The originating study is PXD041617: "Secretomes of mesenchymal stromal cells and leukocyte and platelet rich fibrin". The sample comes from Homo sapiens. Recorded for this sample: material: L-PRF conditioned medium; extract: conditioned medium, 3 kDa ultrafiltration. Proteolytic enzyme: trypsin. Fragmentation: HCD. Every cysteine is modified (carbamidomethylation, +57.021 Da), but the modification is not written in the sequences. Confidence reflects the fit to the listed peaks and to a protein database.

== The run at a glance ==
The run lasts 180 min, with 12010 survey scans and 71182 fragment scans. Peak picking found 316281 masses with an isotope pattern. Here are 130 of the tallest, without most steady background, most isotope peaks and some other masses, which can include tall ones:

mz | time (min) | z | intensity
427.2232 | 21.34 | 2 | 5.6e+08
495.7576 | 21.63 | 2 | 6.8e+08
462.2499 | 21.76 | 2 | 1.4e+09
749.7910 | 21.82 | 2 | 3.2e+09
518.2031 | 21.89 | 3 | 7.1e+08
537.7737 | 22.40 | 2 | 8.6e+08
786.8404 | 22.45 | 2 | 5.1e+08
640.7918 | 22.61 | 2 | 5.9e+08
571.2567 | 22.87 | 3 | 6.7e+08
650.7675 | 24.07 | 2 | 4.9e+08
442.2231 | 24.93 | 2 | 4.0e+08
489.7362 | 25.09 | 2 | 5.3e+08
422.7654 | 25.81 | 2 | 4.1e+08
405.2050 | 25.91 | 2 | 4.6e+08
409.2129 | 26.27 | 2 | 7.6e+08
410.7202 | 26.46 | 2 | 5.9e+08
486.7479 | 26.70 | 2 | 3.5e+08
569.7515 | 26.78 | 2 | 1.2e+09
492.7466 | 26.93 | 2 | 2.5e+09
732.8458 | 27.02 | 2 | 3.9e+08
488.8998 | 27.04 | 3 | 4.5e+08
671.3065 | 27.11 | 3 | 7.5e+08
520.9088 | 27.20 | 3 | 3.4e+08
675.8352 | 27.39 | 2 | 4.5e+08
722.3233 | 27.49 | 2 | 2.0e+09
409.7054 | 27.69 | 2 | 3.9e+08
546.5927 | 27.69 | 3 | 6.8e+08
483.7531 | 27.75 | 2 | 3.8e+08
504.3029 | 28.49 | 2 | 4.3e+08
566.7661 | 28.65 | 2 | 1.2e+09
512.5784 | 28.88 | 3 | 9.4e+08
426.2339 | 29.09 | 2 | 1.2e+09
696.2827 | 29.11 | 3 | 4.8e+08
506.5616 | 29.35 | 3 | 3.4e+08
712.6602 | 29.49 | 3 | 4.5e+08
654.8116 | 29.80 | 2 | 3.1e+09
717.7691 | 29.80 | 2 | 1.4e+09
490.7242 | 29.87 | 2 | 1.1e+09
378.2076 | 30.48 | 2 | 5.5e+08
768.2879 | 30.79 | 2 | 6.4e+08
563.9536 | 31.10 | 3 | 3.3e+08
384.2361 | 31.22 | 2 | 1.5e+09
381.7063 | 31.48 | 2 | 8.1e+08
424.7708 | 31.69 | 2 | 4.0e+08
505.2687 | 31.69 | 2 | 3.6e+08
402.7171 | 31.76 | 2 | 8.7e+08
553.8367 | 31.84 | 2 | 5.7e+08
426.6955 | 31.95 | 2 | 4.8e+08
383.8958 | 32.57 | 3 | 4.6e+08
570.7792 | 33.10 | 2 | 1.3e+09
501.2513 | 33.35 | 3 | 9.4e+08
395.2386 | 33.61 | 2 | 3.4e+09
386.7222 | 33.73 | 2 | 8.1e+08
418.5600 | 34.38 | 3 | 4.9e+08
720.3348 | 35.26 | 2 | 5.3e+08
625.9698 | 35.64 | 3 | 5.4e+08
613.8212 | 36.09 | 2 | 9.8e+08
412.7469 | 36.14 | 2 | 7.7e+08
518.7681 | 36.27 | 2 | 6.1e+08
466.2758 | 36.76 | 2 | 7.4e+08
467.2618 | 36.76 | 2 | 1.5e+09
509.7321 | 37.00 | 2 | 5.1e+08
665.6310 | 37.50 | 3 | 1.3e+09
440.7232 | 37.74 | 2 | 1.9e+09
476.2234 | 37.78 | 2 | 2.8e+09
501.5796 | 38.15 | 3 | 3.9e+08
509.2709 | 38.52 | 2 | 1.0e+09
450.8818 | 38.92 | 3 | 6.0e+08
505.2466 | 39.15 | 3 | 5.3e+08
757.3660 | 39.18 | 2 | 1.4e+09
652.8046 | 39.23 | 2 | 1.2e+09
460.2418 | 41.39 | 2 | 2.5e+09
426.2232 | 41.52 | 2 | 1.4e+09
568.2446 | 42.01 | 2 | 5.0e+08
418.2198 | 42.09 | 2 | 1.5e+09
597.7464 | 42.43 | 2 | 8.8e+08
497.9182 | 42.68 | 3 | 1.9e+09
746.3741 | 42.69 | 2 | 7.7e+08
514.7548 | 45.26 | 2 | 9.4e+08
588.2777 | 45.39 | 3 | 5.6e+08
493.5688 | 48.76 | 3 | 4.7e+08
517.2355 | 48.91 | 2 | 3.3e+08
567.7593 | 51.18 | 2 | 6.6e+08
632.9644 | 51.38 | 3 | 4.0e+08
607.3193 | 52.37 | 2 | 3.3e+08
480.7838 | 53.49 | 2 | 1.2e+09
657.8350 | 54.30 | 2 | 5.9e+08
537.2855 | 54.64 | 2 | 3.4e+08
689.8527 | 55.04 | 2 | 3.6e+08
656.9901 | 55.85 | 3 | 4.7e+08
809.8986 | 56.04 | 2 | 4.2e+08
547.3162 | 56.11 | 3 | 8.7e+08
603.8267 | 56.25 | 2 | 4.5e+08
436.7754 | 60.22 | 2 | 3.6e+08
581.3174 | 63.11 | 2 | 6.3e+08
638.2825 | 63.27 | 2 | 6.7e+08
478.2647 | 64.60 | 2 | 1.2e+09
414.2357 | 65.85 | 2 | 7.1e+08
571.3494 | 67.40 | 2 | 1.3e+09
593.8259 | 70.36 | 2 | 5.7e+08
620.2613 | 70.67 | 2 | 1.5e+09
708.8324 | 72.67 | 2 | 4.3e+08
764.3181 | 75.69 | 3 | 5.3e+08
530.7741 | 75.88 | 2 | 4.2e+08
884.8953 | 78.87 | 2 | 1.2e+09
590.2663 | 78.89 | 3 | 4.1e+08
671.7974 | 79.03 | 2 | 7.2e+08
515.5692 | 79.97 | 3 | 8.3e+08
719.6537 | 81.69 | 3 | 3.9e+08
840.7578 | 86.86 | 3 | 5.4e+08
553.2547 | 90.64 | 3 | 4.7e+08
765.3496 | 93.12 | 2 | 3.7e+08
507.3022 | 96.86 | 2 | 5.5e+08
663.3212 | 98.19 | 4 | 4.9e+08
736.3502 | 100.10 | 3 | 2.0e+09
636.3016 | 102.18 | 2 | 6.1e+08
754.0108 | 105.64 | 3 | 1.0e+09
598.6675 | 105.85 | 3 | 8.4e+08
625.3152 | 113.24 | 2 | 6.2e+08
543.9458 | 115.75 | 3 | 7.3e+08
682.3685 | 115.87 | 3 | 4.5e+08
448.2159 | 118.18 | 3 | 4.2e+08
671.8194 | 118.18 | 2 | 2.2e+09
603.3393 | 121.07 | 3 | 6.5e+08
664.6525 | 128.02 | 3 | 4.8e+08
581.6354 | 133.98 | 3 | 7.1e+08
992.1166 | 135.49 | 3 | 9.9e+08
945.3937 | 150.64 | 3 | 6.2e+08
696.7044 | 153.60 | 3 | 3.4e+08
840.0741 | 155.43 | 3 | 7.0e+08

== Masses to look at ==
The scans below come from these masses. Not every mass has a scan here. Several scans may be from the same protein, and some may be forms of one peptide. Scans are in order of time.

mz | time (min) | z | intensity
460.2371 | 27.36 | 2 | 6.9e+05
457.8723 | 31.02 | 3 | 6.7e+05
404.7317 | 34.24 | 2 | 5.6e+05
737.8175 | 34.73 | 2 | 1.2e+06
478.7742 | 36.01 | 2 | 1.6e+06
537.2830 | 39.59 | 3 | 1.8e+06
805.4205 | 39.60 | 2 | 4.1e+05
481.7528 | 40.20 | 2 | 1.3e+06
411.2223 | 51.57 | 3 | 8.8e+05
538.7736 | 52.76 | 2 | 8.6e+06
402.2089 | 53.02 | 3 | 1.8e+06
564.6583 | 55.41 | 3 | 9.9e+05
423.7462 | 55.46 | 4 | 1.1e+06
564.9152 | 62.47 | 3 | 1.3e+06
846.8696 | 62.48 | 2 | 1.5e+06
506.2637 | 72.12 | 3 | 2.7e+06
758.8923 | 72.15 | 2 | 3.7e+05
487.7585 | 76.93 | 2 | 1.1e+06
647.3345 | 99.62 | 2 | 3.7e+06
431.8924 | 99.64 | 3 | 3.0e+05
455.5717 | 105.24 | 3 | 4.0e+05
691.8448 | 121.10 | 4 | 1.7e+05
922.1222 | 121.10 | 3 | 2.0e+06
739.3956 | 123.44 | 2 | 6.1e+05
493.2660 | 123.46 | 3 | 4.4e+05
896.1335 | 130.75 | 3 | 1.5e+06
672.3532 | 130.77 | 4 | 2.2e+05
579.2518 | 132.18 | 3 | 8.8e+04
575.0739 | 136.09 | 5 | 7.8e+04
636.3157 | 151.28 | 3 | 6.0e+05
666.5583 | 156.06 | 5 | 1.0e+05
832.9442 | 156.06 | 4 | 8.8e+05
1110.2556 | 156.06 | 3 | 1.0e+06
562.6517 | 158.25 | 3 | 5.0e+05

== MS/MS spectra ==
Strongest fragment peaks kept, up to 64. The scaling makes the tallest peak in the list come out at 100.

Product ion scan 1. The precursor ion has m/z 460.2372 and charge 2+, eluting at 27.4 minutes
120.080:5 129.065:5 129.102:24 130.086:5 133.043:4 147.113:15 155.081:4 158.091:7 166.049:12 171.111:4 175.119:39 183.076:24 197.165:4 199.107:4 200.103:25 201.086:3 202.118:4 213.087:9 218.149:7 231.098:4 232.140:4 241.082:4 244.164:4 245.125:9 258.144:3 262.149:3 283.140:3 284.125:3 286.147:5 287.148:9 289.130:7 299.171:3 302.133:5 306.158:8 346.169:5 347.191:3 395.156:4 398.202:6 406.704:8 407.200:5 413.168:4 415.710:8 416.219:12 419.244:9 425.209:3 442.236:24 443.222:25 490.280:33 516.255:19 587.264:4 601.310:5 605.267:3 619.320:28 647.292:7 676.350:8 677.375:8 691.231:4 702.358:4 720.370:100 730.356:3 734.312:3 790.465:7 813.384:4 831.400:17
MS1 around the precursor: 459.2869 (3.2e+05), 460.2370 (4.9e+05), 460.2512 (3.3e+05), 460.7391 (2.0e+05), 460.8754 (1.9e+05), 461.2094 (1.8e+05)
Top hit: AQTEALMR (confident)
Source protein: Glucose-6-phosphate isomerase (GPI, P06744)
Assignments: 175.119 = y1 +R | 306.158 = y2 +M | 419.244 = y3 +L | 490.280 = y4 +A | 619.320 = y5 +E | 720.370 = y6 +T | 200.103 = b2 +AQ | 158.091 = y1-NH3 | 289.130 = y2-NH3 | 601.310 = y5-H2O | 702.358 = y6-H2O | 831.400 = y7-NH3 | 415.710 = y7-H2O++ | 183.076 = b2-NH3 | 283.140 = b3-H2O | 284.125 = b3-NH3 | 413.168 = b4-NH3 | 201.086 = internal EA | 213.087 = internal TE-H2O | 231.098 = internal TE | 302.133 = internal TEA

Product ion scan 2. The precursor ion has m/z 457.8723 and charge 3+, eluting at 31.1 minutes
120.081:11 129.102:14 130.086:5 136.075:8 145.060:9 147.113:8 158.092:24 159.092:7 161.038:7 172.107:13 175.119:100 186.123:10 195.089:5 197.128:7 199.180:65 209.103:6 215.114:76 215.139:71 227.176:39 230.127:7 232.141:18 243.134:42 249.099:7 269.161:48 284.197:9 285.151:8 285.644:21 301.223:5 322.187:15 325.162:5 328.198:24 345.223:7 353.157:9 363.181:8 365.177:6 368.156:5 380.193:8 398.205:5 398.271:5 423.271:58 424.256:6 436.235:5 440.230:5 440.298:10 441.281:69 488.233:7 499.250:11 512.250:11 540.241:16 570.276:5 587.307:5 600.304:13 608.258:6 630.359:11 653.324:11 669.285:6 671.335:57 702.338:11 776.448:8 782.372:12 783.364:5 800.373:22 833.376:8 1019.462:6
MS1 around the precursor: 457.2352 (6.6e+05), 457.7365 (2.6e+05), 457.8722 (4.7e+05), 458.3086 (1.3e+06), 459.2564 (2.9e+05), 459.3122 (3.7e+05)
Top hit: SGAHWMDQHFR (confident)
Source protein: Glucose-6-phosphate isomerase (GPI, P06744)
Assignments: 175.119 = y1 +R | 322.187 = y2 +F | 230.127 = y3++ +H | 587.307 = y4 +Q | 702.338 = y5 +D | 833.376 = y6 +M | 1019.462 = y7 +W | 145.060 = b2 +SG | 353.157 = b4 +AH | 158.092 = y1-NH3 | 570.276 = y4-NH3 | 285.644 = y4-NH3++ | 325.162 = a4 | 120.081 = imm F | 159.092 = imm W

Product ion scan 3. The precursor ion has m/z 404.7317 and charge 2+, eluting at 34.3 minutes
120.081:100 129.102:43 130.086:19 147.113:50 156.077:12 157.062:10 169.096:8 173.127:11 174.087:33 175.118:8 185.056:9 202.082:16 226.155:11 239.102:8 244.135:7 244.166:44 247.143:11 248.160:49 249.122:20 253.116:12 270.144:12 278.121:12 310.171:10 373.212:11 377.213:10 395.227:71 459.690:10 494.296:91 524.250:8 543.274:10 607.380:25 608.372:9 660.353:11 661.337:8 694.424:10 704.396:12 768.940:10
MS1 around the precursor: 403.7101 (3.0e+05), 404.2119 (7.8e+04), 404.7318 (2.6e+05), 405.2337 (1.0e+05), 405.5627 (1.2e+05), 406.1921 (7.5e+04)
Top hit: NSIVFTK (confident)
Source protein: Glucose-6-phosphate isomerase (GPI, P06744)
Assignments: 147.113 = y1 +K | 248.160 = y2 +T | 395.227 = y3 +F | 494.296 = y4 +V | 607.380 = y5 +I | 202.082 = b2 +NS | 129.102 = y1-H2O | 130.086 = y1-NH3 | 185.056 = b2-NH3 | 174.087 = a2 | 247.143 = internal VF | 249.122 = internal FT | 120.081 = imm F

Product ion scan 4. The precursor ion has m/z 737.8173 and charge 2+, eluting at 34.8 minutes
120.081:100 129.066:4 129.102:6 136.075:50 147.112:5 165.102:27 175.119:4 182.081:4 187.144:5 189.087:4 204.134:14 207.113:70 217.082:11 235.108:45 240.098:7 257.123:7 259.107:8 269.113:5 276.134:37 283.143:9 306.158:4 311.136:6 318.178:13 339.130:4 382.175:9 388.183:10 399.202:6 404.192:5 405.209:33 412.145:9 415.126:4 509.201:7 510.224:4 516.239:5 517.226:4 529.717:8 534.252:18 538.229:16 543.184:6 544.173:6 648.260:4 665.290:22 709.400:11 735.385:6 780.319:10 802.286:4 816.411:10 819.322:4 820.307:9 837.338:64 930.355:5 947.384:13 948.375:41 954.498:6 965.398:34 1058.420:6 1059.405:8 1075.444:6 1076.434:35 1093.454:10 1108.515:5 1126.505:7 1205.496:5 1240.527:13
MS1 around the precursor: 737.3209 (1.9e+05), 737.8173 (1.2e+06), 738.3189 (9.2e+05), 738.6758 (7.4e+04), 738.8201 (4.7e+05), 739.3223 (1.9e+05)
Top hit: AYFQQGDMESNGK (confident)
Source protein: Glucose-6-phosphate isomerase (GPI, P06744)
Assignments: 147.112 = y1 +K | 204.134 = y2 +G | 318.178 = y3 +N | 405.209 = y4 +S | 534.252 = y5 +E | 665.290 = y6 +M | 780.319 = y7 +D | 837.338 = y8 +G | 965.398 = y9 +Q | 1093.454 = y10 +Q | 1240.527 = y11 +F | 235.108 = b2 +AY | 382.175 = b3 +F | 129.102 = y1-H2O | 388.183 = y4-NH3 | 516.239 = y5-H2O | 517.226 = y5-NH3 | 648.260 = y6-NH3 | 819.322 = y8-H2O | 820.307 = y8-NH3 | 947.384 = y9-H2O | 948.375 = y9-NH3 | 1075.444 = y10-H2O | 1076.434 = y10-NH3 | 538.229 = y10-H2O++ | 207.113 = a2 | 189.087 = internal ES-CO | 217.082 = internal ES | 257.123 = internal QQ | 276.134 = internal FQ | 283.143 = internal YF-CO | 311.136 = internal YF | 404.192 = internal FQQ | 120.081 = imm F | 136.075 = imm Y

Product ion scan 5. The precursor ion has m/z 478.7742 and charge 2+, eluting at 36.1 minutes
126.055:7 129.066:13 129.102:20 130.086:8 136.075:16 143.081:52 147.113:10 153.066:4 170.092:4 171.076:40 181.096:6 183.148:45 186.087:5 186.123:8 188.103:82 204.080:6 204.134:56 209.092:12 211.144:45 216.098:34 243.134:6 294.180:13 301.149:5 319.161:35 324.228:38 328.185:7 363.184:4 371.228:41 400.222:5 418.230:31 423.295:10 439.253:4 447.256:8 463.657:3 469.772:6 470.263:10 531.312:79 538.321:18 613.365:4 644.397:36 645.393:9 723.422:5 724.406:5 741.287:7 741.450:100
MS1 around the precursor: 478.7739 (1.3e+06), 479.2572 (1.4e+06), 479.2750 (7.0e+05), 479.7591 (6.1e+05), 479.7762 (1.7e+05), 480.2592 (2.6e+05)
Top hit: NTPILVDGK (confident)
Source protein: Glucose-6-phosphate isomerase (GPI, P06744)
Assignments: 147.113 = y1 +K | 204.134 = y2 +G | 319.161 = y3 +D | 418.230 = y4 +V | 531.312 = y5 +L | 644.397 = y6 +I | 741.450 = y7 +P | 371.228 = y7++ | 216.098 = b2 +NT | 129.102 = y1-H2O | 130.086 = y1-NH3 | 186.123 = y2-H2O | 301.149 = y3-H2O | 400.222 = y4-H2O | 188.103 = a2 | 469.772 = prec-H2O++ | 470.263 = prec-NH3++ | 183.148 = internal PI-CO | 211.144 = internal PI | 324.228 = internal PIL | 328.185 = internal LVD | 423.295 = internal PILV | 538.321 = internal PILVD

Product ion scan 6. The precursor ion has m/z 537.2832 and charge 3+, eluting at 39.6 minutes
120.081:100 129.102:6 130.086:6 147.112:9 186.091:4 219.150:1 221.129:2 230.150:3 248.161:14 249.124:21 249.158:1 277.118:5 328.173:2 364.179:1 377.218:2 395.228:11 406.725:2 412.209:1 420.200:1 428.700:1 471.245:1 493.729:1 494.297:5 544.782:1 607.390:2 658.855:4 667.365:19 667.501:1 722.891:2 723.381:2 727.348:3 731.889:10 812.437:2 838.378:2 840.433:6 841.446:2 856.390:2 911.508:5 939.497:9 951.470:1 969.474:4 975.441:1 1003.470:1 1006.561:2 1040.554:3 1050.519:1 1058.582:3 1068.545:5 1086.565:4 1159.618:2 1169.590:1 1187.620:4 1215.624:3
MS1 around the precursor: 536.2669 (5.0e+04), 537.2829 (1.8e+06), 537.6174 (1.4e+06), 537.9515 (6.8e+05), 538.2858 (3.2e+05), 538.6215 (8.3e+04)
Relative to scan 3, the neutral mass is about 801.38 Da heavier. Recurring here: that scan's y1, y2, y3, y4 and y5. Moved by the same mass: scan 3's b2 to 1003.470 (b9 here).
Top hit: FEGNRPTNSIVFTK (confident)
Source protein: Glucose-6-phosphate isomerase (GPI, P06744)
Assignments: 147.112 = y1 +K | 248.161 = y2 +T | 395.228 = y3 +F | 494.297 = y4 +V | 607.390 = y5 +I | 1006.561 = y9 | 667.365 = y12++ +GNR | 731.889 = y13++ +E | 277.118 = b2 +FE | 1003.470 = b9 | 1215.624 = b11 +IV | 129.102 = y1-H2O | 130.086 = y1-NH3 | 230.150 = y2-H2O | 377.218 = y3-H2O | 658.855 = y12-NH3++ | 722.891 = y13-H2O++ | 723.381 = y13-NH3++ | 493.729 = b9-NH3++ | 249.124 = a2 | 1187.620 = a11 | 328.173 = internal GNR | 120.081 = imm F

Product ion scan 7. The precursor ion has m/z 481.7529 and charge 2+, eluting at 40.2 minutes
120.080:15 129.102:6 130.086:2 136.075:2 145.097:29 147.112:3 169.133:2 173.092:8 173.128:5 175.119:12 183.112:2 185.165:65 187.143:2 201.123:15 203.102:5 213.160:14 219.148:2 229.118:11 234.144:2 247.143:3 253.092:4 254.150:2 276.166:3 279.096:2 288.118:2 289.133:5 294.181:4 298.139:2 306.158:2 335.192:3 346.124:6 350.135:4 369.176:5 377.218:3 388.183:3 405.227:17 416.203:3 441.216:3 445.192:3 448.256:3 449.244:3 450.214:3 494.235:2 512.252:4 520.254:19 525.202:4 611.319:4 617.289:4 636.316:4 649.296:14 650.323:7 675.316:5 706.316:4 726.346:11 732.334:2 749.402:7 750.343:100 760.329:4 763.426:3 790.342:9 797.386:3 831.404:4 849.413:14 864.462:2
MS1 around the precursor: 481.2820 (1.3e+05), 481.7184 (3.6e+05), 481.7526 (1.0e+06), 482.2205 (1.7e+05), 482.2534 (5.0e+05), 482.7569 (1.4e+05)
Top hit: LVTEDVMR (confident)
Source protein: Glucose-6-phosphate isomerase (GPI, P06744)
Assignments: 175.119 = y1 +R | 306.158 = y2 +M | 405.227 = y3 +V | 520.254 = y4 +D | 649.296 = y5 +E | 750.343 = y6 +T | 849.413 = y7 +V | 213.160 = b2 +LV | 289.133 = y2-NH3 | 732.334 = y6-H2O | 831.404 = y7-H2O | 416.203 = y7-H2O++ | 185.165 = a2 | 173.128 = internal VT-CO | 183.112 = internal VT-H2O | 201.123 = internal VT | 346.124 = internal TED | 445.192 = internal VTED

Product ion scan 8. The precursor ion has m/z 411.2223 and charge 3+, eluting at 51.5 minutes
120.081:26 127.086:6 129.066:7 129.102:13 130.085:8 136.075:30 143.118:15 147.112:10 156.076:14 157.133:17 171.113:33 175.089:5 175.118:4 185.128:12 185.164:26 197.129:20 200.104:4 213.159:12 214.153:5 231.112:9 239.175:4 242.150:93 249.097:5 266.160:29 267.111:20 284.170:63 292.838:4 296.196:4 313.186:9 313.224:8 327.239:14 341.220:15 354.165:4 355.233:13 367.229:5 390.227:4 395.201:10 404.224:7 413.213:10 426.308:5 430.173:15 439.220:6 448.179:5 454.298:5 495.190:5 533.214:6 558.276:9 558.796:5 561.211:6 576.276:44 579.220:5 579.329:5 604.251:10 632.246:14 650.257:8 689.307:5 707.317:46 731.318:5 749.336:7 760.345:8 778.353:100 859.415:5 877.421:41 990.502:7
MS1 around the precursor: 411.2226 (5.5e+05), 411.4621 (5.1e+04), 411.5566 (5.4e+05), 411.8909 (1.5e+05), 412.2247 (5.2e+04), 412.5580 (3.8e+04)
Top hit: LGALVAMYEHK (confident)
Source protein: Glucose-6-phosphate isomerase (GPI, P06744)
Assignments: 147.112 = y1 +K | 284.170 = y2 +H | 413.213 = y3 +E | 576.276 = y4 +Y | 707.317 = y5 +M | 354.165 = y5++ | 778.353 = y6 +A | 877.421 = y7 +V | 439.220 = y7++ | 990.502 = y8 +L | 171.113 = b2 +LG | 242.150 = b3 +A | 355.233 = b4 +L | 454.298 = b5 +V | 129.102 = y1-H2O | 130.085 = y1-NH3 | 266.160 = y2-H2O | 395.201 = y3-H2O | 689.307 = y5-H2O | 760.345 = y6-H2O | 859.415 = y7-H2O | 143.118 = a2 | 214.153 = a3 | 327.239 = a4 | 426.308 = a5 | 129.066 = internal GA | 157.133 = internal AL-CO | 185.128 = internal AL | 185.164 = internal LV-CO | 213.159 = internal LV | 249.097 = internal EH-H2O | 267.111 = internal EH | 430.173 = internal YEH | 495.190 = internal AMYE | 561.211 = internal MYEH | 136.075 = imm Y

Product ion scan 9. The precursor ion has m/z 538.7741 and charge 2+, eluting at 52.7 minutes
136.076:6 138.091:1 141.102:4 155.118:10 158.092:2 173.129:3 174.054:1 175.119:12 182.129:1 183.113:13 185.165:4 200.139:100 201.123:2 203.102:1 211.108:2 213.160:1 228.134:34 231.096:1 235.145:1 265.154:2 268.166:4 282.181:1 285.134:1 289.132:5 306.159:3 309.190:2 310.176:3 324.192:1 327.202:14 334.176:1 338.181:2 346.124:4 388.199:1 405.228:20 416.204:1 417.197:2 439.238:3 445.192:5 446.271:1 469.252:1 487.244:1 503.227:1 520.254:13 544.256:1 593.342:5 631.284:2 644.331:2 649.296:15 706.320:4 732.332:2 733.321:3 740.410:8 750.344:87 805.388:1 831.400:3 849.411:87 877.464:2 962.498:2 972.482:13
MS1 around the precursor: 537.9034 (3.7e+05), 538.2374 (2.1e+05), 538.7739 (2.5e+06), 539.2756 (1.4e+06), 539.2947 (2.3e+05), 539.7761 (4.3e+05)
Relative to scan 7, this peptide measures about 114.04 Da heavier. Shared peaks include that scan's y1, y2, y3, y4, y5, y6 and y7. Moved by the same mass: that scan's b2 to 327.202 (b3 here).
Top hit: NLVTEDVMR (confident)
Source protein: Glucose-6-phosphate isomerase (GPI, P06744)
Assignments: 175.119 = y1 +R | 306.159 = y2 +M | 405.228 = y3 +V | 520.254 = y4 +D | 649.296 = y5 +E | 750.344 = y6 +T | 849.411 = y7 +V | 962.498 = y8 +L | 228.134 = b2 +NL | 327.202 = b3 +V | 158.092 = y1-NH3 | 289.132 = y2-NH3 | 388.199 = y3-NH3 | 503.227 = y4-NH3 | 631.284 = y5-H2O | 732.332 = y6-H2O | 733.321 = y6-NH3 | 831.400 = y7-H2O | 416.204 = y7-H2O++ | 211.108 = b2-NH3 | 309.190 = b3-H2O | 310.176 = b3-NH3 | 200.139 = a2 | 173.129 = internal VT-CO | 183.113 = internal VT-H2O | 185.165 = internal LV-CO | 201.123 = internal VT | 203.102 = internal TE-CO | 213.160 = internal LV | 231.096 = internal TE | 346.124 = internal TED | 445.192 = internal VTED

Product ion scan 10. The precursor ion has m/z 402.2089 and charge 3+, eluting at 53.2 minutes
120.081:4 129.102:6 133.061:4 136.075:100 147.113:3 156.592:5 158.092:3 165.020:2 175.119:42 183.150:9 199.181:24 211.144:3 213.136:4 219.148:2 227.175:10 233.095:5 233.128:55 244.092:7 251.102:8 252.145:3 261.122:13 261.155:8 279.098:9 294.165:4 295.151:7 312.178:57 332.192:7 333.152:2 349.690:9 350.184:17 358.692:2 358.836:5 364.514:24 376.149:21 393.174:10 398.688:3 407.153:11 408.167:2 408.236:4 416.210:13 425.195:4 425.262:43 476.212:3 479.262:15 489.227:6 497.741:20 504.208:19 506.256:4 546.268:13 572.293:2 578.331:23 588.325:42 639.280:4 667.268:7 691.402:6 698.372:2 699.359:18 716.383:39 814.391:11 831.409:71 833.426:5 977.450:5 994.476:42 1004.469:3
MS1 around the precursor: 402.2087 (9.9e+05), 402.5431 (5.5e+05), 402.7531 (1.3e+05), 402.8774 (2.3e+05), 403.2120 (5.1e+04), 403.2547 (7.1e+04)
Top hit: LPYDQYLHR (confident)
Source protein: Glucose-6-phosphate isomerase (GPI, P06744)
Assignments: 175.119 = y1 +R | 312.178 = y2 +H | 156.592 = y2++ | 425.262 = y3 +L | 213.136 = y3++ | 588.325 = y4 +Y | 716.383 = y5 +Q | 358.692 = y5++ | 831.409 = y6 +D | 416.210 = y6++ | 994.476 = y7 +Y | 497.741 = y7++ | 546.268 = y8++ +P | 364.514 = y8+++ | 211.144 = b2 +LP | 489.227 = b4 +YD | 158.092 = y1-NH3 | 294.165 = y2-H2O | 295.151 = y2-NH3 | 408.236 = y3-NH3 | 699.359 = y5-NH3 | 350.184 = y5-NH3++ | 814.391 = y6-NH3 | 977.450 = y7-NH3 | 183.150 = a2 | 233.128 = internal PY-CO | 244.092 = internal DQ | 251.102 = internal YD-CO | 261.122 = internal PY | 279.098 = internal YD | 376.149 = internal PYD | 407.153 = internal YDQ | 504.208 = internal PYDQ | 667.268 = internal PYDQY | 136.075 = imm Y

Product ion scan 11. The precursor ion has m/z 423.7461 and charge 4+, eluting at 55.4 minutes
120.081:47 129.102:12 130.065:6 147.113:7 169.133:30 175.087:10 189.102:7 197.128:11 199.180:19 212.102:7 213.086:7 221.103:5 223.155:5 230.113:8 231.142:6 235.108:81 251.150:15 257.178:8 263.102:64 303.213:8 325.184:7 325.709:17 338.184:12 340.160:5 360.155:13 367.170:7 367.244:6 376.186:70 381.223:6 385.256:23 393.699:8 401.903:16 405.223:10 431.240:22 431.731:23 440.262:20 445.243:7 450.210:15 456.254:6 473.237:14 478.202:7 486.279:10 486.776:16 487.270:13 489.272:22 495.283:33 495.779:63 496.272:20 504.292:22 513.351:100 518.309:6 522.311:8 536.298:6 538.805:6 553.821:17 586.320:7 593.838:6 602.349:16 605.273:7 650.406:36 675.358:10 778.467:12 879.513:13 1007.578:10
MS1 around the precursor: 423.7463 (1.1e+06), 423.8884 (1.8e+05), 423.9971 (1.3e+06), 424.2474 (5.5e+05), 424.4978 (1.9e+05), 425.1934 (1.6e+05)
Top hit: DFLIPVQTQHPIRK (confident)
Source protein: Glucose-6-phosphate isomerase (GPI, P06744)
Assignments: 147.113 = y1 +K | 303.213 = y2 +R | 513.351 = y4 +PI | 257.178 = y4++ | 650.406 = y5 +H | 325.709 = y5++ | 778.467 = y6 +Q | 879.513 = y7 +T | 440.262 = y7++ | 1007.578 = y8 +Q | 504.292 = y8++ | 553.821 = y9++ +V | 602.349 = y10++ +P | 401.903 = y10+++ | 263.102 = b2 +DF | 376.186 = b3 +L | 489.272 = b4 +I | 586.320 = b5 +P | 129.102 = y1-H2O | 381.223 = y6-NH3++ | 495.283 = y8-H2O++ | 495.779 = y8-NH3++ | 593.838 = y10-NH3++ | 235.108 = a2 | 169.133 = internal PV-CO | 197.128 = internal PV | 212.102 = internal QT-H2O | 230.113 = internal QT | 325.184 = internal PVQ | 367.170 = internal TQH | 367.244 = internal PIR | 120.081 = imm F

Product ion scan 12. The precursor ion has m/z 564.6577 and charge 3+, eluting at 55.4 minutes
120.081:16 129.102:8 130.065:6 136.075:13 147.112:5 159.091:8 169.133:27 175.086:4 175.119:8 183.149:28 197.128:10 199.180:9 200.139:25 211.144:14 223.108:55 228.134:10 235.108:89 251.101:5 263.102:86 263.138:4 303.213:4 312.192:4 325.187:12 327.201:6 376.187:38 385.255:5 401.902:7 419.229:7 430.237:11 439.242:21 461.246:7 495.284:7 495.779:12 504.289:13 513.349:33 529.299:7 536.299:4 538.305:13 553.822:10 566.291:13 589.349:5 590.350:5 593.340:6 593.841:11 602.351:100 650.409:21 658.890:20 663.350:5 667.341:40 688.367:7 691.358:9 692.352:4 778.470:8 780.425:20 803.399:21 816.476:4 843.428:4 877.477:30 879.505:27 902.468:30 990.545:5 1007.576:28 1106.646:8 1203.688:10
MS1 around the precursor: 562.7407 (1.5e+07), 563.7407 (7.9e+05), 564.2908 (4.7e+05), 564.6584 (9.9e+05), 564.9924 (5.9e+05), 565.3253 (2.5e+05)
The same neutral mass as scan 11, at another charge and at about the same time. Shared peaks include that scan's y4, y5, y6, y7, y8, y8++, y9++ and y10++.
Top hit: DFLIPVQTQHPIRK (confident)
Source protein: Glucose-6-phosphate isomerase (GPI, P06744)
Assignments: 147.112 = y1 +K | 303.213 = y2 +R | 513.349 = y4 +PI | 650.409 = y5 +H | 778.470 = y6 +Q | 879.505 = y7 +T | 1007.576 = y8 +Q | 504.289 = y8++ | 1106.646 = y9 +V | 553.822 = y9++ | 1203.688 = y10 +P | 602.351 = y10++ | 658.890 = y11++ +I | 263.102 = b2 +DF | 376.187 = b3 +L | 129.102 = y1-H2O | 200.139 = y3-NH3++ | 990.545 = y8-NH3 | 495.284 = y8-H2O++ | 495.779 = y8-NH3++ | 593.340 = y10-H2O++ | 593.841 = y10-NH3++ | 235.108 = a2 | 169.133 = internal PV-CO | 183.149 = internal IP-CO | 197.128 = internal PV | 211.144 = internal IP | 228.134 = internal VQ | 325.187 = internal PVQ | 120.081 = imm F

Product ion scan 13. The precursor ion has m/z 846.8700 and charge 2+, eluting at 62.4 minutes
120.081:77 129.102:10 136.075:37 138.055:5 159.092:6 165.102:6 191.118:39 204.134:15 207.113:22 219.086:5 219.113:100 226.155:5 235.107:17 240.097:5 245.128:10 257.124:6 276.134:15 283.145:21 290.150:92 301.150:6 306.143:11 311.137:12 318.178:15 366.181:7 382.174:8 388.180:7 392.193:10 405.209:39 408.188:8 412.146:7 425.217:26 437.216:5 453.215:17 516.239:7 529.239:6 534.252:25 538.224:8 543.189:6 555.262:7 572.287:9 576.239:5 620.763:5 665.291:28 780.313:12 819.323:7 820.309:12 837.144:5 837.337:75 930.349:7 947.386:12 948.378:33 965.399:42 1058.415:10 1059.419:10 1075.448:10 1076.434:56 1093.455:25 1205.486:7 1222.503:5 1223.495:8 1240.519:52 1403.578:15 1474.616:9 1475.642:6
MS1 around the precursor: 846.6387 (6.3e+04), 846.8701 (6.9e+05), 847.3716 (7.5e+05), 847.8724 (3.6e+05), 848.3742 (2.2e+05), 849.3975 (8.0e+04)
Compared with scan 4, the neutral mass is about 218.11 Da heavier. The peaks in common include scan 4's y4, y5, y6, y7, y8, y9, y10 and y11. Moved by the same mass: scan 4's b2 to 453.215 (b4 here).
Top hit: FAAYFQQGDMESNGK (confident)
Source protein: Glucose-6-phosphate isomerase (GPI, P06744)
Assignments: 204.134 = y2 +GK | 318.178 = y3 +N | 405.209 = y4 +S | 534.252 = y5 +E | 665.291 = y6 +M | 780.313 = y7 +D | 837.337 = y8 +G | 965.399 = y9 +Q | 1093.455 = y10 +Q | 1240.519 = y11 +F | 620.763 = y11++ | 1403.578 = y12 +Y | 1474.616 = y13 +A | 219.113 = b2 +FA | 290.150 = b3 +A | 453.215 = b4 +Y | 129.102 = y1-H2O | 301.150 = y3-NH3 | 388.180 = y4-NH3 | 516.239 = y5-H2O | 819.323 = y8-H2O | 820.309 = y8-NH3 | 947.386 = y9-H2O | 948.378 = y9-NH3 | 1075.448 = y10-H2O | 1076.434 = y10-NH3 | 538.224 = y10-H2O++ | 1222.503 = y11-H2O | 1223.495 = y11-NH3 | 191.118 = a2 | 425.217 = a4 | 207.113 = internal AY-CO | 235.107 = internal AY | 257.124 = internal QQ | 276.134 = internal FQ | 283.145 = internal YF-CO | 306.143 = internal AAY | 311.137 = internal YF | 382.174 = internal AYF | 120.081 = imm F | 136.075 = imm Y

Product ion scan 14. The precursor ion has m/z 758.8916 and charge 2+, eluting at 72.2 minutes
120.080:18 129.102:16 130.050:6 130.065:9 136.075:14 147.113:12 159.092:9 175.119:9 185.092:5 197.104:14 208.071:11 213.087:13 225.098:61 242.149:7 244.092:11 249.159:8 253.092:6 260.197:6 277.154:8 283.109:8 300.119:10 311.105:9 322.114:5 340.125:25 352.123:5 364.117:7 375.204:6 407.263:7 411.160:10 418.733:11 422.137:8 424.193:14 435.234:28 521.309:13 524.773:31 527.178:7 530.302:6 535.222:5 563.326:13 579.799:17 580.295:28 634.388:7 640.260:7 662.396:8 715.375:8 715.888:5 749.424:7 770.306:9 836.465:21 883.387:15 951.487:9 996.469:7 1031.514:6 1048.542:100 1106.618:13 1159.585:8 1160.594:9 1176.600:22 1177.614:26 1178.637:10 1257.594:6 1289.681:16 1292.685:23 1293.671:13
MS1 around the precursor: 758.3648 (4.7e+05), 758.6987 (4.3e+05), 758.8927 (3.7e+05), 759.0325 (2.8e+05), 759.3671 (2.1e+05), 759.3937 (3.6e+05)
Top hit: SHDASTNGLINFIK (confident)
Source protein: Glucose-6-phosphate isomerase (GPI, P06744)
Assignments: 147.113 = y1 +K | 260.197 = y2 +I | 407.263 = y3 +F | 521.309 = y4 +N | 634.388 = y5 +I | 1106.618 = y10 | 1292.685 = y12 +DA | 715.375 = y13++ +H | 225.098 = b2 +SH | 340.125 = b3 +D | 411.160 = b4 +A | 770.306 = b8 | 883.387 = b9 +L | 996.469 = b10 +I | 1257.594 = b12 +NF | 129.102 = y1-H2O | 322.114 = b3-H2O | 197.104 = a2 | 375.204 = internal INF | 120.080 = imm F

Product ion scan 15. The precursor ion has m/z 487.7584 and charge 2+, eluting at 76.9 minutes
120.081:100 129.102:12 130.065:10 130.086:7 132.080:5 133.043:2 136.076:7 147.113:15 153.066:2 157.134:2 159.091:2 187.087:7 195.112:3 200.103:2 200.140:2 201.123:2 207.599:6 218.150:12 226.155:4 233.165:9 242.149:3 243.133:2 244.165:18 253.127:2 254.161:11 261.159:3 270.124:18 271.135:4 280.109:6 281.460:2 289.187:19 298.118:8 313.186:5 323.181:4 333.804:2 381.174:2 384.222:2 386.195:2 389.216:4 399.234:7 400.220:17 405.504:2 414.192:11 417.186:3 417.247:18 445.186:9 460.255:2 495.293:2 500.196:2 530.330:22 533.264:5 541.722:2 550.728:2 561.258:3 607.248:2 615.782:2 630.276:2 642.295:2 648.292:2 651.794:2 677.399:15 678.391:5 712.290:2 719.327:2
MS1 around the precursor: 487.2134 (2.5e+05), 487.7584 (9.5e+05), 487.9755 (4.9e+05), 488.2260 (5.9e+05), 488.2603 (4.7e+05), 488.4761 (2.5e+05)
Top hit: (-18.01)-EWFLQAAK (leaning)
Source protein: Glucose-6-phosphate isomerase (GPI, P06744), if the peptide is right
Assignments: 147.113 = y1 +K | 218.150 = y2 +A | 289.187 = y3 +A | 417.247 = y4 +Q | 530.330 = y5 +L | 677.399 = y6 +F | 298.118 = b2 +(-18.01)-EW | 445.186 = b3 +F | 129.102 = y1-H2O | 130.086 = y1-NH3 | 200.140 = y2-H2O | 201.123 = y2-NH3 | 399.234 = y4-H2O | 400.220 = y4-NH3 | 280.109 = b2-H2O | 270.124 = a2 | 200.103 = internal QA | 233.165 = internal FL-CO | 242.149 = internal LQ | 261.159 = internal FL | 313.186 = internal LQA | 384.222 = internal LQAA | 389.216 = internal FLQ | 460.255 = internal FLQA | 120.081 = imm F | 159.091 = imm W

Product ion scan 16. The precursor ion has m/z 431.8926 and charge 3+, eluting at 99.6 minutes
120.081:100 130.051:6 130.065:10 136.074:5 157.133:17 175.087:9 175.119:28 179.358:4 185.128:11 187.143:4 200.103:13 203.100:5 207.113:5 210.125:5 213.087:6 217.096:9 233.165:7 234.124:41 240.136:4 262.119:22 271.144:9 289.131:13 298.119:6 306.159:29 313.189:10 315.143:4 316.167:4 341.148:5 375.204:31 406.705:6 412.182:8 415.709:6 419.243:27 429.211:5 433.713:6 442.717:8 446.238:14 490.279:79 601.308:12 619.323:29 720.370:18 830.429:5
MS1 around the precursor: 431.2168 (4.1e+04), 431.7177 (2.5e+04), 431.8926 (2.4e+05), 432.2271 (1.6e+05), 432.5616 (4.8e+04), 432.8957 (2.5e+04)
Relative to scan 1, this peptide measures about 374.20 Da heavier. Recurring here: that scan's y1, y2, y3, y4, y5 and y6.
Top hit: NFLAQTEALMR (confident)
Source protein: Glucose-6-phosphate isomerase (GPI, P06744)
Assignments: 175.119 = y1 +R | 306.159 = y2 +M | 419.243 = y3 +L | 210.125 = y3++ | 490.279 = y4 +A | 619.323 = y5 +E | 720.370 = y6 +T | 262.119 = b2 +NF | 375.204 = b3 +L | 446.238 = b4 +A | 289.131 = y2-NH3 | 601.308 = y5-H2O | 415.709 = y7-H2O++ | 429.211 = b4-NH3 | 234.124 = a2 | 157.133 = internal LA-CO | 185.128 = internal LA | 200.103 = internal AQ | 313.189 = internal LAQ | 316.167 = internal ALM | 120.081 = imm F

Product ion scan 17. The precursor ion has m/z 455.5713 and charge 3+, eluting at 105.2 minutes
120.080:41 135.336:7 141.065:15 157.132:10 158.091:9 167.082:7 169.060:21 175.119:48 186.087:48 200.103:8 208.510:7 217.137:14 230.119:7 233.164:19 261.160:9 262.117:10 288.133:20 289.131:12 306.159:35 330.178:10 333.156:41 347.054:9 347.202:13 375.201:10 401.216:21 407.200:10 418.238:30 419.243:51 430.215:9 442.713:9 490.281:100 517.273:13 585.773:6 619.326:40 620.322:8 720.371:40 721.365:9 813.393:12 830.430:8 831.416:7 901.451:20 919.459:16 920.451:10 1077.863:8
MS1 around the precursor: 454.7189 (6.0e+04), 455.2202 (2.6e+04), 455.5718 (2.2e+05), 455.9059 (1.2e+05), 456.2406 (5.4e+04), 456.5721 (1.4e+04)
Relative to scan 16, the neutral mass is about 71.04 Da heavier. The peaks in common include that scan's y1, y2, y3, y4, y5 and y6. Shifted by that mass: scan 16's b2 to 333.156 (b3 here), b4 to 517.273 (b5 here).
Top hit: ANFLAQTEALMR (confident)
Source protein: Glucose-6-phosphate isomerase (GPI, P06744)
Assignments: 175.119 = y1 +R | 306.159 = y2 +M | 419.243 = y3 +L | 490.281 = y4 +A | 619.326 = y5 +E | 720.371 = y6 +T | 919.459 = y8 +AQ | 186.087 = b2 +AN | 333.156 = b3 +F | 517.273 = b5 +LA | 289.131 = y2-NH3 | 901.451 = y8-H2O | 169.060 = b2-NH3 | 158.091 = a2 | 200.103 = internal AQ | 233.164 = internal FL-CO | 261.160 = internal FL | 262.117 = internal NF | 375.201 = internal NFL | 120.080 = imm F

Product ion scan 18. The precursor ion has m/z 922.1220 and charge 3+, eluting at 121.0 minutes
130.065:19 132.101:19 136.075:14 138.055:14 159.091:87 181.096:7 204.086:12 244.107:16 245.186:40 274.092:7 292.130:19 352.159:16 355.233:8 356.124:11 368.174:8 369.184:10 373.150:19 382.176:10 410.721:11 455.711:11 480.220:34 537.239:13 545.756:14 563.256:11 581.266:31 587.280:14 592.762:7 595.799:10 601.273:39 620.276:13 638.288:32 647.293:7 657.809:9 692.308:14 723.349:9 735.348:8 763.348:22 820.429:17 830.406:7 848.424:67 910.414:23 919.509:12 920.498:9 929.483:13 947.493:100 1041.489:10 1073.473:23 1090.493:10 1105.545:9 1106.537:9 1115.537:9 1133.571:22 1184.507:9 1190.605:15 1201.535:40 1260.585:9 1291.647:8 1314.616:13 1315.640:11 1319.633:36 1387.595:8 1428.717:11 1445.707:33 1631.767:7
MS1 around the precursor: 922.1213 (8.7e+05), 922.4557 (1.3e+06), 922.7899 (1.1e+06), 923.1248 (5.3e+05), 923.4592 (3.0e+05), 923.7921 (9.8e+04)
Top hit: VDHQTGPIVWGEPGTNGQHAFYQLI (confident)
Source protein: Glucose-6-phosphate isomerase (GPI, P06744)
Assignments: 132.101 = y1 +I | 245.186 = y2 +L | 1291.647 = y11 | 1445.707 = y13 +PG | 1631.767 = y15 +GE | 352.159 = b3 +VDH | 480.220 = b4 +Q | 581.266 = b5 +T | 638.288 = b6 +G | 368.174 = b7++ +P | 848.424 = b8 +I | 947.493 = b9 +V | 1133.571 = b10 +W | 595.799 = b11++ +G | 1319.633 = b12 +E | 1041.489 = b20++ | 1260.585 = b23++ +FYQ | 355.233 = y3-H2O | 563.256 = b5-H2O | 620.276 = b6-H2O | 830.406 = b8-H2O | 929.483 = b9-H2O | 820.429 = a8 | 244.107 = internal WG | 292.130 = internal YQ | 373.150 = internal WGE | 382.176 = internal AFY | 136.075 = imm Y | 159.091 = imm W

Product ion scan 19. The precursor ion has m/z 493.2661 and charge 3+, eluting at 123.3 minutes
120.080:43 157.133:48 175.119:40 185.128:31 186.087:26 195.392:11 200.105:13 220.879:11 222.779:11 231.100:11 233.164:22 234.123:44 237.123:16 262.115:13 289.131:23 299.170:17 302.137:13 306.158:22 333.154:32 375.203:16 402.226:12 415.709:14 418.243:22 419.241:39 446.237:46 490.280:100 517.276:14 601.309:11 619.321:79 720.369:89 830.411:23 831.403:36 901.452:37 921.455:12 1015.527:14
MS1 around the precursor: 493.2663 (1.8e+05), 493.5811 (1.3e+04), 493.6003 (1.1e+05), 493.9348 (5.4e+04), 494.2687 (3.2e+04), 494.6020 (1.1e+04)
Compared with scan 17, the neutral mass is about 113.08 Da heavier. The peaks in common include scan 17's y1, y2, y3, y4, y5 and y6. Moved by the same mass: that scan's b2 to 299.170 (b3 here), b3 to 446.237 (b4 here).
Top hit: LANFLAQTEALMR (confident)
Source protein: Glucose-6-phosphate isomerase (GPI, P06744)
Assignments: 175.119 = y1 +R | 306.158 = y2 +M | 419.241 = y3 +L | 490.280 = y4 +A | 619.321 = y5 +E | 720.369 = y6 +T | 185.128 = b2 +LA | 299.170 = b3 +N | 446.237 = b4 +F | 289.131 = y2-NH3 | 601.309 = y5-H2O | 830.411 = y7-H2O | 831.403 = y7-NH3 | 415.709 = y7-H2O++ | 901.452 = y8-H2O | 1015.527 = y9-NH3 | 157.133 = a2 | 418.243 = a4 | 186.087 = internal AN | 234.123 = internal NF-CO | 262.115 = internal NF | 333.154 = internal ANF | 375.203 = internal NFL | 120.080 = imm F

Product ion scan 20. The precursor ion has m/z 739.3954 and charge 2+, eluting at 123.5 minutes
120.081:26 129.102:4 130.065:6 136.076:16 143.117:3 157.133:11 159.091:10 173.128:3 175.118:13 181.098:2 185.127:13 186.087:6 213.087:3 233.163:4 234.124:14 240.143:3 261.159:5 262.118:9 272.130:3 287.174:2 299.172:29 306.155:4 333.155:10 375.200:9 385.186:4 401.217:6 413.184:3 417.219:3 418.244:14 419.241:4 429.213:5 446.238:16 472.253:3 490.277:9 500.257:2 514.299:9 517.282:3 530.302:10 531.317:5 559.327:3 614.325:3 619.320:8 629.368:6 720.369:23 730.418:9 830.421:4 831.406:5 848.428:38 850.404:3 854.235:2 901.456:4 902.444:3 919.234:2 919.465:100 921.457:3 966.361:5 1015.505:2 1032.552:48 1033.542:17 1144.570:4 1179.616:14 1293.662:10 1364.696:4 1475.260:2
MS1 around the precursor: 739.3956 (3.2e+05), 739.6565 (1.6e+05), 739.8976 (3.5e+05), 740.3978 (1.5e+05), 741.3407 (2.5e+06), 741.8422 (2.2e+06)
Same neutral mass as scan 19, in a different charge state and at about the same time. Shared peaks include that scan's b3, b4, y1, y2, y3, y4, y5 and y6.
Top hit: LANFLAQTEALMR (confident)
Source protein: Glucose-6-phosphate isomerase (GPI, P06744)
Assignments: 175.118 = y1 +R | 306.155 = y2 +M | 419.241 = y3 +L | 490.277 = y4 +A | 619.320 = y5 +E | 720.369 = y6 +T | 848.428 = y7 +Q | 919.465 = y8 +A | 1032.552 = y9 +L | 1179.616 = y10 +F | 1293.662 = y11 +N | 1364.696 = y12 +A | 185.127 = b2 +LA | 299.172 = b3 +N | 446.238 = b4 +F | 559.327 = b5 +L | 830.421 = y7-H2O | 831.406 = y7-NH3 | 901.456 = y8-H2O | 902.444 = y8-NH3 | 429.213 = b4-NH3 | 157.133 = a2 | 418.244 = a4 | 186.087 = internal AN | 233.163 = internal FL-CO | 234.124 = internal NF-CO | 261.159 = internal FL | 262.118 = internal NF | 333.155 = internal ANF | 375.200 = internal NFL | 120.081 = imm F

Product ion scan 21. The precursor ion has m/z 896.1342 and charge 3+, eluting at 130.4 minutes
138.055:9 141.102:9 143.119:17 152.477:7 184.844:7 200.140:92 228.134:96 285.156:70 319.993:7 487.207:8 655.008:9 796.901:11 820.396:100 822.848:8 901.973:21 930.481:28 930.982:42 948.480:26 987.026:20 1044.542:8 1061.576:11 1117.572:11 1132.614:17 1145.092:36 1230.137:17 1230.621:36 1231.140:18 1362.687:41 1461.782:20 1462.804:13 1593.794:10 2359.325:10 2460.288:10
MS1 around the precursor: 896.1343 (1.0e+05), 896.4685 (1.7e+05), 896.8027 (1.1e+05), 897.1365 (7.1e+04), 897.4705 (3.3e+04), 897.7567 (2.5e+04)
Top hit: NIGIGGSDLGPLMVTEALKPYSSGGPR (confident)
Source protein: Glucose-6-phosphate isomerase (GPI, P06744)
Assignments: 820.396 = y8 | 948.480 = y9 +K | 1061.576 = y10 +L | 1132.614 = y11 +A | 1362.687 = y13 +TE | 1461.782 = y14 +V | 796.901 = y15++ +M | 901.973 = y17++ +PL | 930.481 = y18++ +G | 987.026 = y19++ +L | 1044.542 = y20++ +D | 1145.092 = y23++ +GGS | 1230.137 = y25++ +GI | 228.134 = b2 +NI | 285.156 = b3 +G | 200.140 = a2 | 930.982 = y18++ isotope

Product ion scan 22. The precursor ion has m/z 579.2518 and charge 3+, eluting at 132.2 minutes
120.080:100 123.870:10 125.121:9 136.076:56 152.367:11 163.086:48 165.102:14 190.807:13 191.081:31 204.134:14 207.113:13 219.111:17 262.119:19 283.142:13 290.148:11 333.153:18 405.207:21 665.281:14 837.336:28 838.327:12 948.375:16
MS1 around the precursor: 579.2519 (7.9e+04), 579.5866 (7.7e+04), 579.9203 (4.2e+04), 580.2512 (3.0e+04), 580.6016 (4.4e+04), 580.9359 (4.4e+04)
Against scan 13, the neutral mass is about 43.01 Da heavier. The peaks in common include scan 13's y2, y4, y6 and y8. Shifted by that mass: that scan's b2 to 262.119, b3 to 333.153.
Top hit: (+43.01)-FAAYFQQGDMESNGK (fairly confident)
Source protein: Glucose-6-phosphate isomerase (GPI, P06744)
Assignments: 204.134 = y2 +GK | 405.207 = y4 +SN | 665.281 = y6 +ME | 837.336 = y8 +GD | 191.081 = b1 +(+43.01)-F | 262.119 = b2 +A | 333.153 = b3 +A | 948.375 = y9-NH3 | 163.086 = a1 | 120.080 = imm F | 136.076 = imm Y

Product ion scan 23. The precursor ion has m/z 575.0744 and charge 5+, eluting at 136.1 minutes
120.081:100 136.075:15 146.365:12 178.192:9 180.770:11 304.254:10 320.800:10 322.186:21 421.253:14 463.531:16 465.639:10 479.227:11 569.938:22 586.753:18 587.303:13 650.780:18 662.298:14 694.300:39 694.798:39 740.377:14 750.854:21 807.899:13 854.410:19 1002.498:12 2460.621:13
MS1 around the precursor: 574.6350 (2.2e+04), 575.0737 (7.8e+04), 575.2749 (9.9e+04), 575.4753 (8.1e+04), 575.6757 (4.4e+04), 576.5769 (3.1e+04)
Top hit: ALHVGFDNFEQLLSGAHWM(+15.99)DQHFR (leaning) or ALHVGFDNFEQLLSGAHW(+15.99)MDQHFR (doubtful) or ALHVGFDNFEQLLSGAH(+15.99)WMDQHFR (doubtful)
Source protein: Glucose-6-phosphate isomerase (GPI, P06744)
Assignments (first sequence): 587.303 = y4 | 586.753 = y8++ | 650.780 = y10++ +GA | 694.300 = y11++ +S | 322.186 = b3 +ALH | 421.253 = b4 +V | 740.377 = b7 +GFD | 854.410 = b8 +N | 662.298 = y11-CH4SO++ | 120.081 = imm F | 694.798 = y11++ isotope

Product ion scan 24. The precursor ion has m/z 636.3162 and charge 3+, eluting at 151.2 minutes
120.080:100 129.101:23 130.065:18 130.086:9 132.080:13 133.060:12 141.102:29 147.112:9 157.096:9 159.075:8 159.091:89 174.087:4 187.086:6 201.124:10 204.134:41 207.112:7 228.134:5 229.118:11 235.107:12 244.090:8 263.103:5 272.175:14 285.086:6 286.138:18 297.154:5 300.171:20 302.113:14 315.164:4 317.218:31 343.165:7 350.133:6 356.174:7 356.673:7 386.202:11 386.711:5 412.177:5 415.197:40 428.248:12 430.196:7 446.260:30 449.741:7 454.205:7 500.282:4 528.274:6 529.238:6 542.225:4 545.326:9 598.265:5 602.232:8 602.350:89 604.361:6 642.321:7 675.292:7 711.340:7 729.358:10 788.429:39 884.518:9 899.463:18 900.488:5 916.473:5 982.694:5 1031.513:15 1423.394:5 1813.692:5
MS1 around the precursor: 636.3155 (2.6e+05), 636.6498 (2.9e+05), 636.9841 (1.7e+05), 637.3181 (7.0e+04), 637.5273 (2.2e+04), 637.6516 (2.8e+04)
Top hit: IWDINSFDQWGVELGK (confident)
Source protein: Glucose-6-phosphate isomerase (GPI, P06744)
Assignments: 147.112 = y1 +K | 204.134 = y2 +G | 317.218 = y3 +L | 446.260 = y4 +E | 545.326 = y5 +V | 602.350 = y6 +G | 788.429 = y7 +W | 1031.513 = y9 +DQ | 300.171 = b2 +IW | 415.197 = b3 +D | 642.321 = b5 +IN | 729.358 = b6 +S | 129.101 = y1-H2O | 130.086 = y1-NH3 | 428.248 = y4-H2O | 386.202 = y7-NH3++ | 899.463 = y8-NH3 | 449.741 = y8-H2O++ | 711.340 = b6-H2O | 272.175 = a2 | 157.096 = internal GV | 201.124 = internal DI-CO | 207.112 = internal SF-CO | 228.134 = internal IN | 229.118 = internal DI | 235.107 = internal SF | 263.103 = internal FD | 286.138 = internal GVE | 297.154 = internal INS-H2O | 302.113 = internal WD | 315.164 = internal INS | 350.133 = internal SFD | 430.196 = internal DINS | 529.238 = internal WDIN | 120.080 = imm F | 159.091 = imm W

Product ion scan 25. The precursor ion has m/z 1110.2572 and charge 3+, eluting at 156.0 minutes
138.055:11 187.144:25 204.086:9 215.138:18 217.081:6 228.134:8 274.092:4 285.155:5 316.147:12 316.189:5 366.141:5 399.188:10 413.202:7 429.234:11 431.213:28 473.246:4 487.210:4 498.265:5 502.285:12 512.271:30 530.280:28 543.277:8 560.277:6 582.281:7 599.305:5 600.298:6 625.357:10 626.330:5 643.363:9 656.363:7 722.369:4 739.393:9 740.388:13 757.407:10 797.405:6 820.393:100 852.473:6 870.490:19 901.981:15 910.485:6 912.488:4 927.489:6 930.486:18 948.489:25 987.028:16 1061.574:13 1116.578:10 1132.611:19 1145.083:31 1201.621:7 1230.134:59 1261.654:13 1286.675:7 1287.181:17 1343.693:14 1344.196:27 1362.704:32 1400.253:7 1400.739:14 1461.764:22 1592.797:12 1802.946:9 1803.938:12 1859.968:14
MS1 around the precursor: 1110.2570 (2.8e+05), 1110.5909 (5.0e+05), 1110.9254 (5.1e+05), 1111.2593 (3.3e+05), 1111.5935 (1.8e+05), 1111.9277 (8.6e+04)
Compared with scan 21, this peptide measures about 642.37 Da heavier. Shared peaks include scan 21's y11, y13, y14, y17++, y18++, y19++, y23++ and y25++. Moved by the same mass: scan 21's b2 to 870.490 (b8 here).
Top hit: TITDVINIGIGGSDLGPLMVTEALKPYSSGGPR (confident)
Source protein: Glucose-6-phosphate isomerase (GPI, P06744)
Assignments: 473.246 = y5 | 560.277 = y6 +S | 820.393 = y8 +PY | 948.489 = y9 +K | 1061.574 = y10 +L | 1132.611 = y11 +A | 1261.654 = y12 +E | 1362.704 = y13 +T | 1461.764 = y14 +V | 1592.797 = y15 +M | 1802.946 = y17 +PL | 901.981 = y17++ | 1859.968 = y18 +G | 930.486 = y18++ | 987.028 = y19++ +L | 1116.578 = y22++ +GSD | 1145.083 = y23++ +G | 1201.621 = y24++ +I | 1230.134 = y25++ +G | 1286.675 = y26++ +I | 1343.693 = y27++ +N | 215.138 = b2 +TI | 316.189 = b3 +T | 431.213 = b4 +D | 530.280 = b5 +V | 643.363 = b6 +I | 757.407 = b7 +N | 870.490 = b8 +I | 413.202 = b4-H2O | 512.271 = b5-H2O | 625.357 = b6-H2O | 739.393 = b7-H2O | 740.388 = b7-NH3 | 852.473 = b8-H2O | 910.485 = b9-NH3 | 187.144 = a2 | 502.285 = a5 | 217.081 = internal TD | 228.134 = internal IN | 285.155 = internal NIG | 316.147 = internal TDV | 429.234 = internal ITDV | 1287.181 = y26++ isotope | 1344.196 = y27++ isotope | 1803.938 = y17 isotope

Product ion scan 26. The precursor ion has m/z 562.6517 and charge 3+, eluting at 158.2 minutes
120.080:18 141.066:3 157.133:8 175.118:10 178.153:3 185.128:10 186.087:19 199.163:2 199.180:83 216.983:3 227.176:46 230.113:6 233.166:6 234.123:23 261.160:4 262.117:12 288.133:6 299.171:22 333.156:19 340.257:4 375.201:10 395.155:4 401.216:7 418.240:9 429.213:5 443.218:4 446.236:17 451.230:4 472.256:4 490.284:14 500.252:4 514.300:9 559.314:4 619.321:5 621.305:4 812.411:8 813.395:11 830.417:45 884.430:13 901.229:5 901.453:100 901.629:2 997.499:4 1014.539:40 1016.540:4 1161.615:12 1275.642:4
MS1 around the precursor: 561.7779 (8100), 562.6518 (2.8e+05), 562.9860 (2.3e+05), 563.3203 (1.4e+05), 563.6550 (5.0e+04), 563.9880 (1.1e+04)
Relative to scan 19, the neutral mass is about 208.16 Da heavier. The peaks in common include scan 19's y1, y4 and y5.
Top hit: ILLANFLAQT(-18.01)EALMR (fairly confident)
Source protein: Glucose-6-phosphate isomerase (GPI, P06744)
Assignments: 175.118 = y1 +R | 490.284 = y4 +ALM | 619.321 = y5 +E | 830.417 = y7 +QT(-18.01) | 901.453 = y8 +A | 451.230 = y8++ | 1014.539 = y9 +L | 1161.615 = y10 +F | 1275.642 = y11 +N | 227.176 = b2 +IL | 340.257 = b3 +L | 812.411 = y7-H2O | 813.395 = y7-NH3 | 884.430 = y8-NH3 | 199.180 = a2 | 157.133 = internal LA-CO | 185.128 = internal LA | 186.087 = internal AN | 233.166 = internal FL-CO | 234.123 = internal NF-CO | 261.160 = internal FL | 262.117 = internal NF | 299.171 = internal LAN | 333.156 = internal ANF | 375.201 = internal NFL | 446.236 = internal LANF | 120.080 = imm F

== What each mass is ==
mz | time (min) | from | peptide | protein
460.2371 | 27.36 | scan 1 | AQTEALMR | GPI
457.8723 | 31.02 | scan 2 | SGAHWMDQHFR | GPI
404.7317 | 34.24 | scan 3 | NSIVFTK | GPI
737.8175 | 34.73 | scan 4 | AYFQQGDMESNGK | GPI
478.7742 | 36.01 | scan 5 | NTPILVDGK | GPI
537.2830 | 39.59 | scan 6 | FEGNRPTNSIVFTK | GPI
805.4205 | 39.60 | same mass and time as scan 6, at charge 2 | FEGNRPTNSIVFTK | GPI
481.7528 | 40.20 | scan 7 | LVTEDVMR | GPI
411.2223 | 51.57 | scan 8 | LGALVAMYEHK | GPI
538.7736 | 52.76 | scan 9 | NLVTEDVMR | GPI
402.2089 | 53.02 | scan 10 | LPYDQYLHR | GPI
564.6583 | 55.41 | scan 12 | DFLIPVQTQHPIRK | GPI
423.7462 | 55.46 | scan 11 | DFLIPVQTQHPIRK | GPI
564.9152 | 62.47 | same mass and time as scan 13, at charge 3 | FAAYFQQGDMESNGK | GPI
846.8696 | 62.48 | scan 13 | FAAYFQQGDMESNGK | GPI
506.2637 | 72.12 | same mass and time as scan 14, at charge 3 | SHDASTNGLINFIK | GPI
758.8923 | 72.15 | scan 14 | SHDASTNGLINFIK | GPI
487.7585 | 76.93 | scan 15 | (-18.01)-EWFLQAAK (uncertain) | GPI, if the peptide is right
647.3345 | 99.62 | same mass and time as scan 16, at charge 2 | NFLAQTEALMR | GPI
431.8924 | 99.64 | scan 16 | NFLAQTEALMR | GPI
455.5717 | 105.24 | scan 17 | ANFLAQTEALMR | GPI
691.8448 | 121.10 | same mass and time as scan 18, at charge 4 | VDHQTGPIVWGEPGTNGQHAFYQLI | GPI
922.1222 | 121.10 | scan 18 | VDHQTGPIVWGEPGTNGQHAFYQLI | GPI
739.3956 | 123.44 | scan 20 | LANFLAQTEALMR | GPI
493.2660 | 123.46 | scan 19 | LANFLAQTEALMR | GPI
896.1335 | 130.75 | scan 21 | NIGIGGSDLGPLMVTEALKPYSSGGPR | GPI
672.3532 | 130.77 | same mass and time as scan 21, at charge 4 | NIGIGGSDLGPLMVTEALKPYSSGGPR | GPI
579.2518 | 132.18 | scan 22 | (+43.01)-FAAYFQQGDMESNGK | GPI
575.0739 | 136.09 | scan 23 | ALHVGFDNFEQLLSGAHWM(+15.99)DQHFR (site uncertain) | GPI
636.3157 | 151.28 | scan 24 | IWDINSFDQWGVELGK | GPI
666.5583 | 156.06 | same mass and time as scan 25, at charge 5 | TITDVINIGIGGSDLGPLMVTEALKPYSSGGPR | GPI
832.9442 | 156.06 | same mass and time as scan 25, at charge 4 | TITDVINIGIGGSDLGPLMVTEALKPYSSGGPR | GPI
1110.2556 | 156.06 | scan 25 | TITDVINIGIGGSDLGPLMVTEALKPYSSGGPR | GPI
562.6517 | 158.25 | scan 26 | ILLANFLAQT(-18.01)EALMR | GPI

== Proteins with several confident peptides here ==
- Scans 1, 2, 3, 4, 5, 6, 7, 8, 9, 10, 11, 12, 13, 14, 16, 17, 18, 19, 20, 21, 22, 23, 24, 25 and 26: 22 peptides of Glucose-6-phosphate isomerase (GPI, P06744). These scans cover residues 58-66, 108-116, 148-180, 285-308, 339-362, 371-395, 405-418, 424-438, 468-481, 487-497, 504-519 and 537-550 of its 558 residues. Scan 15 may belong here too.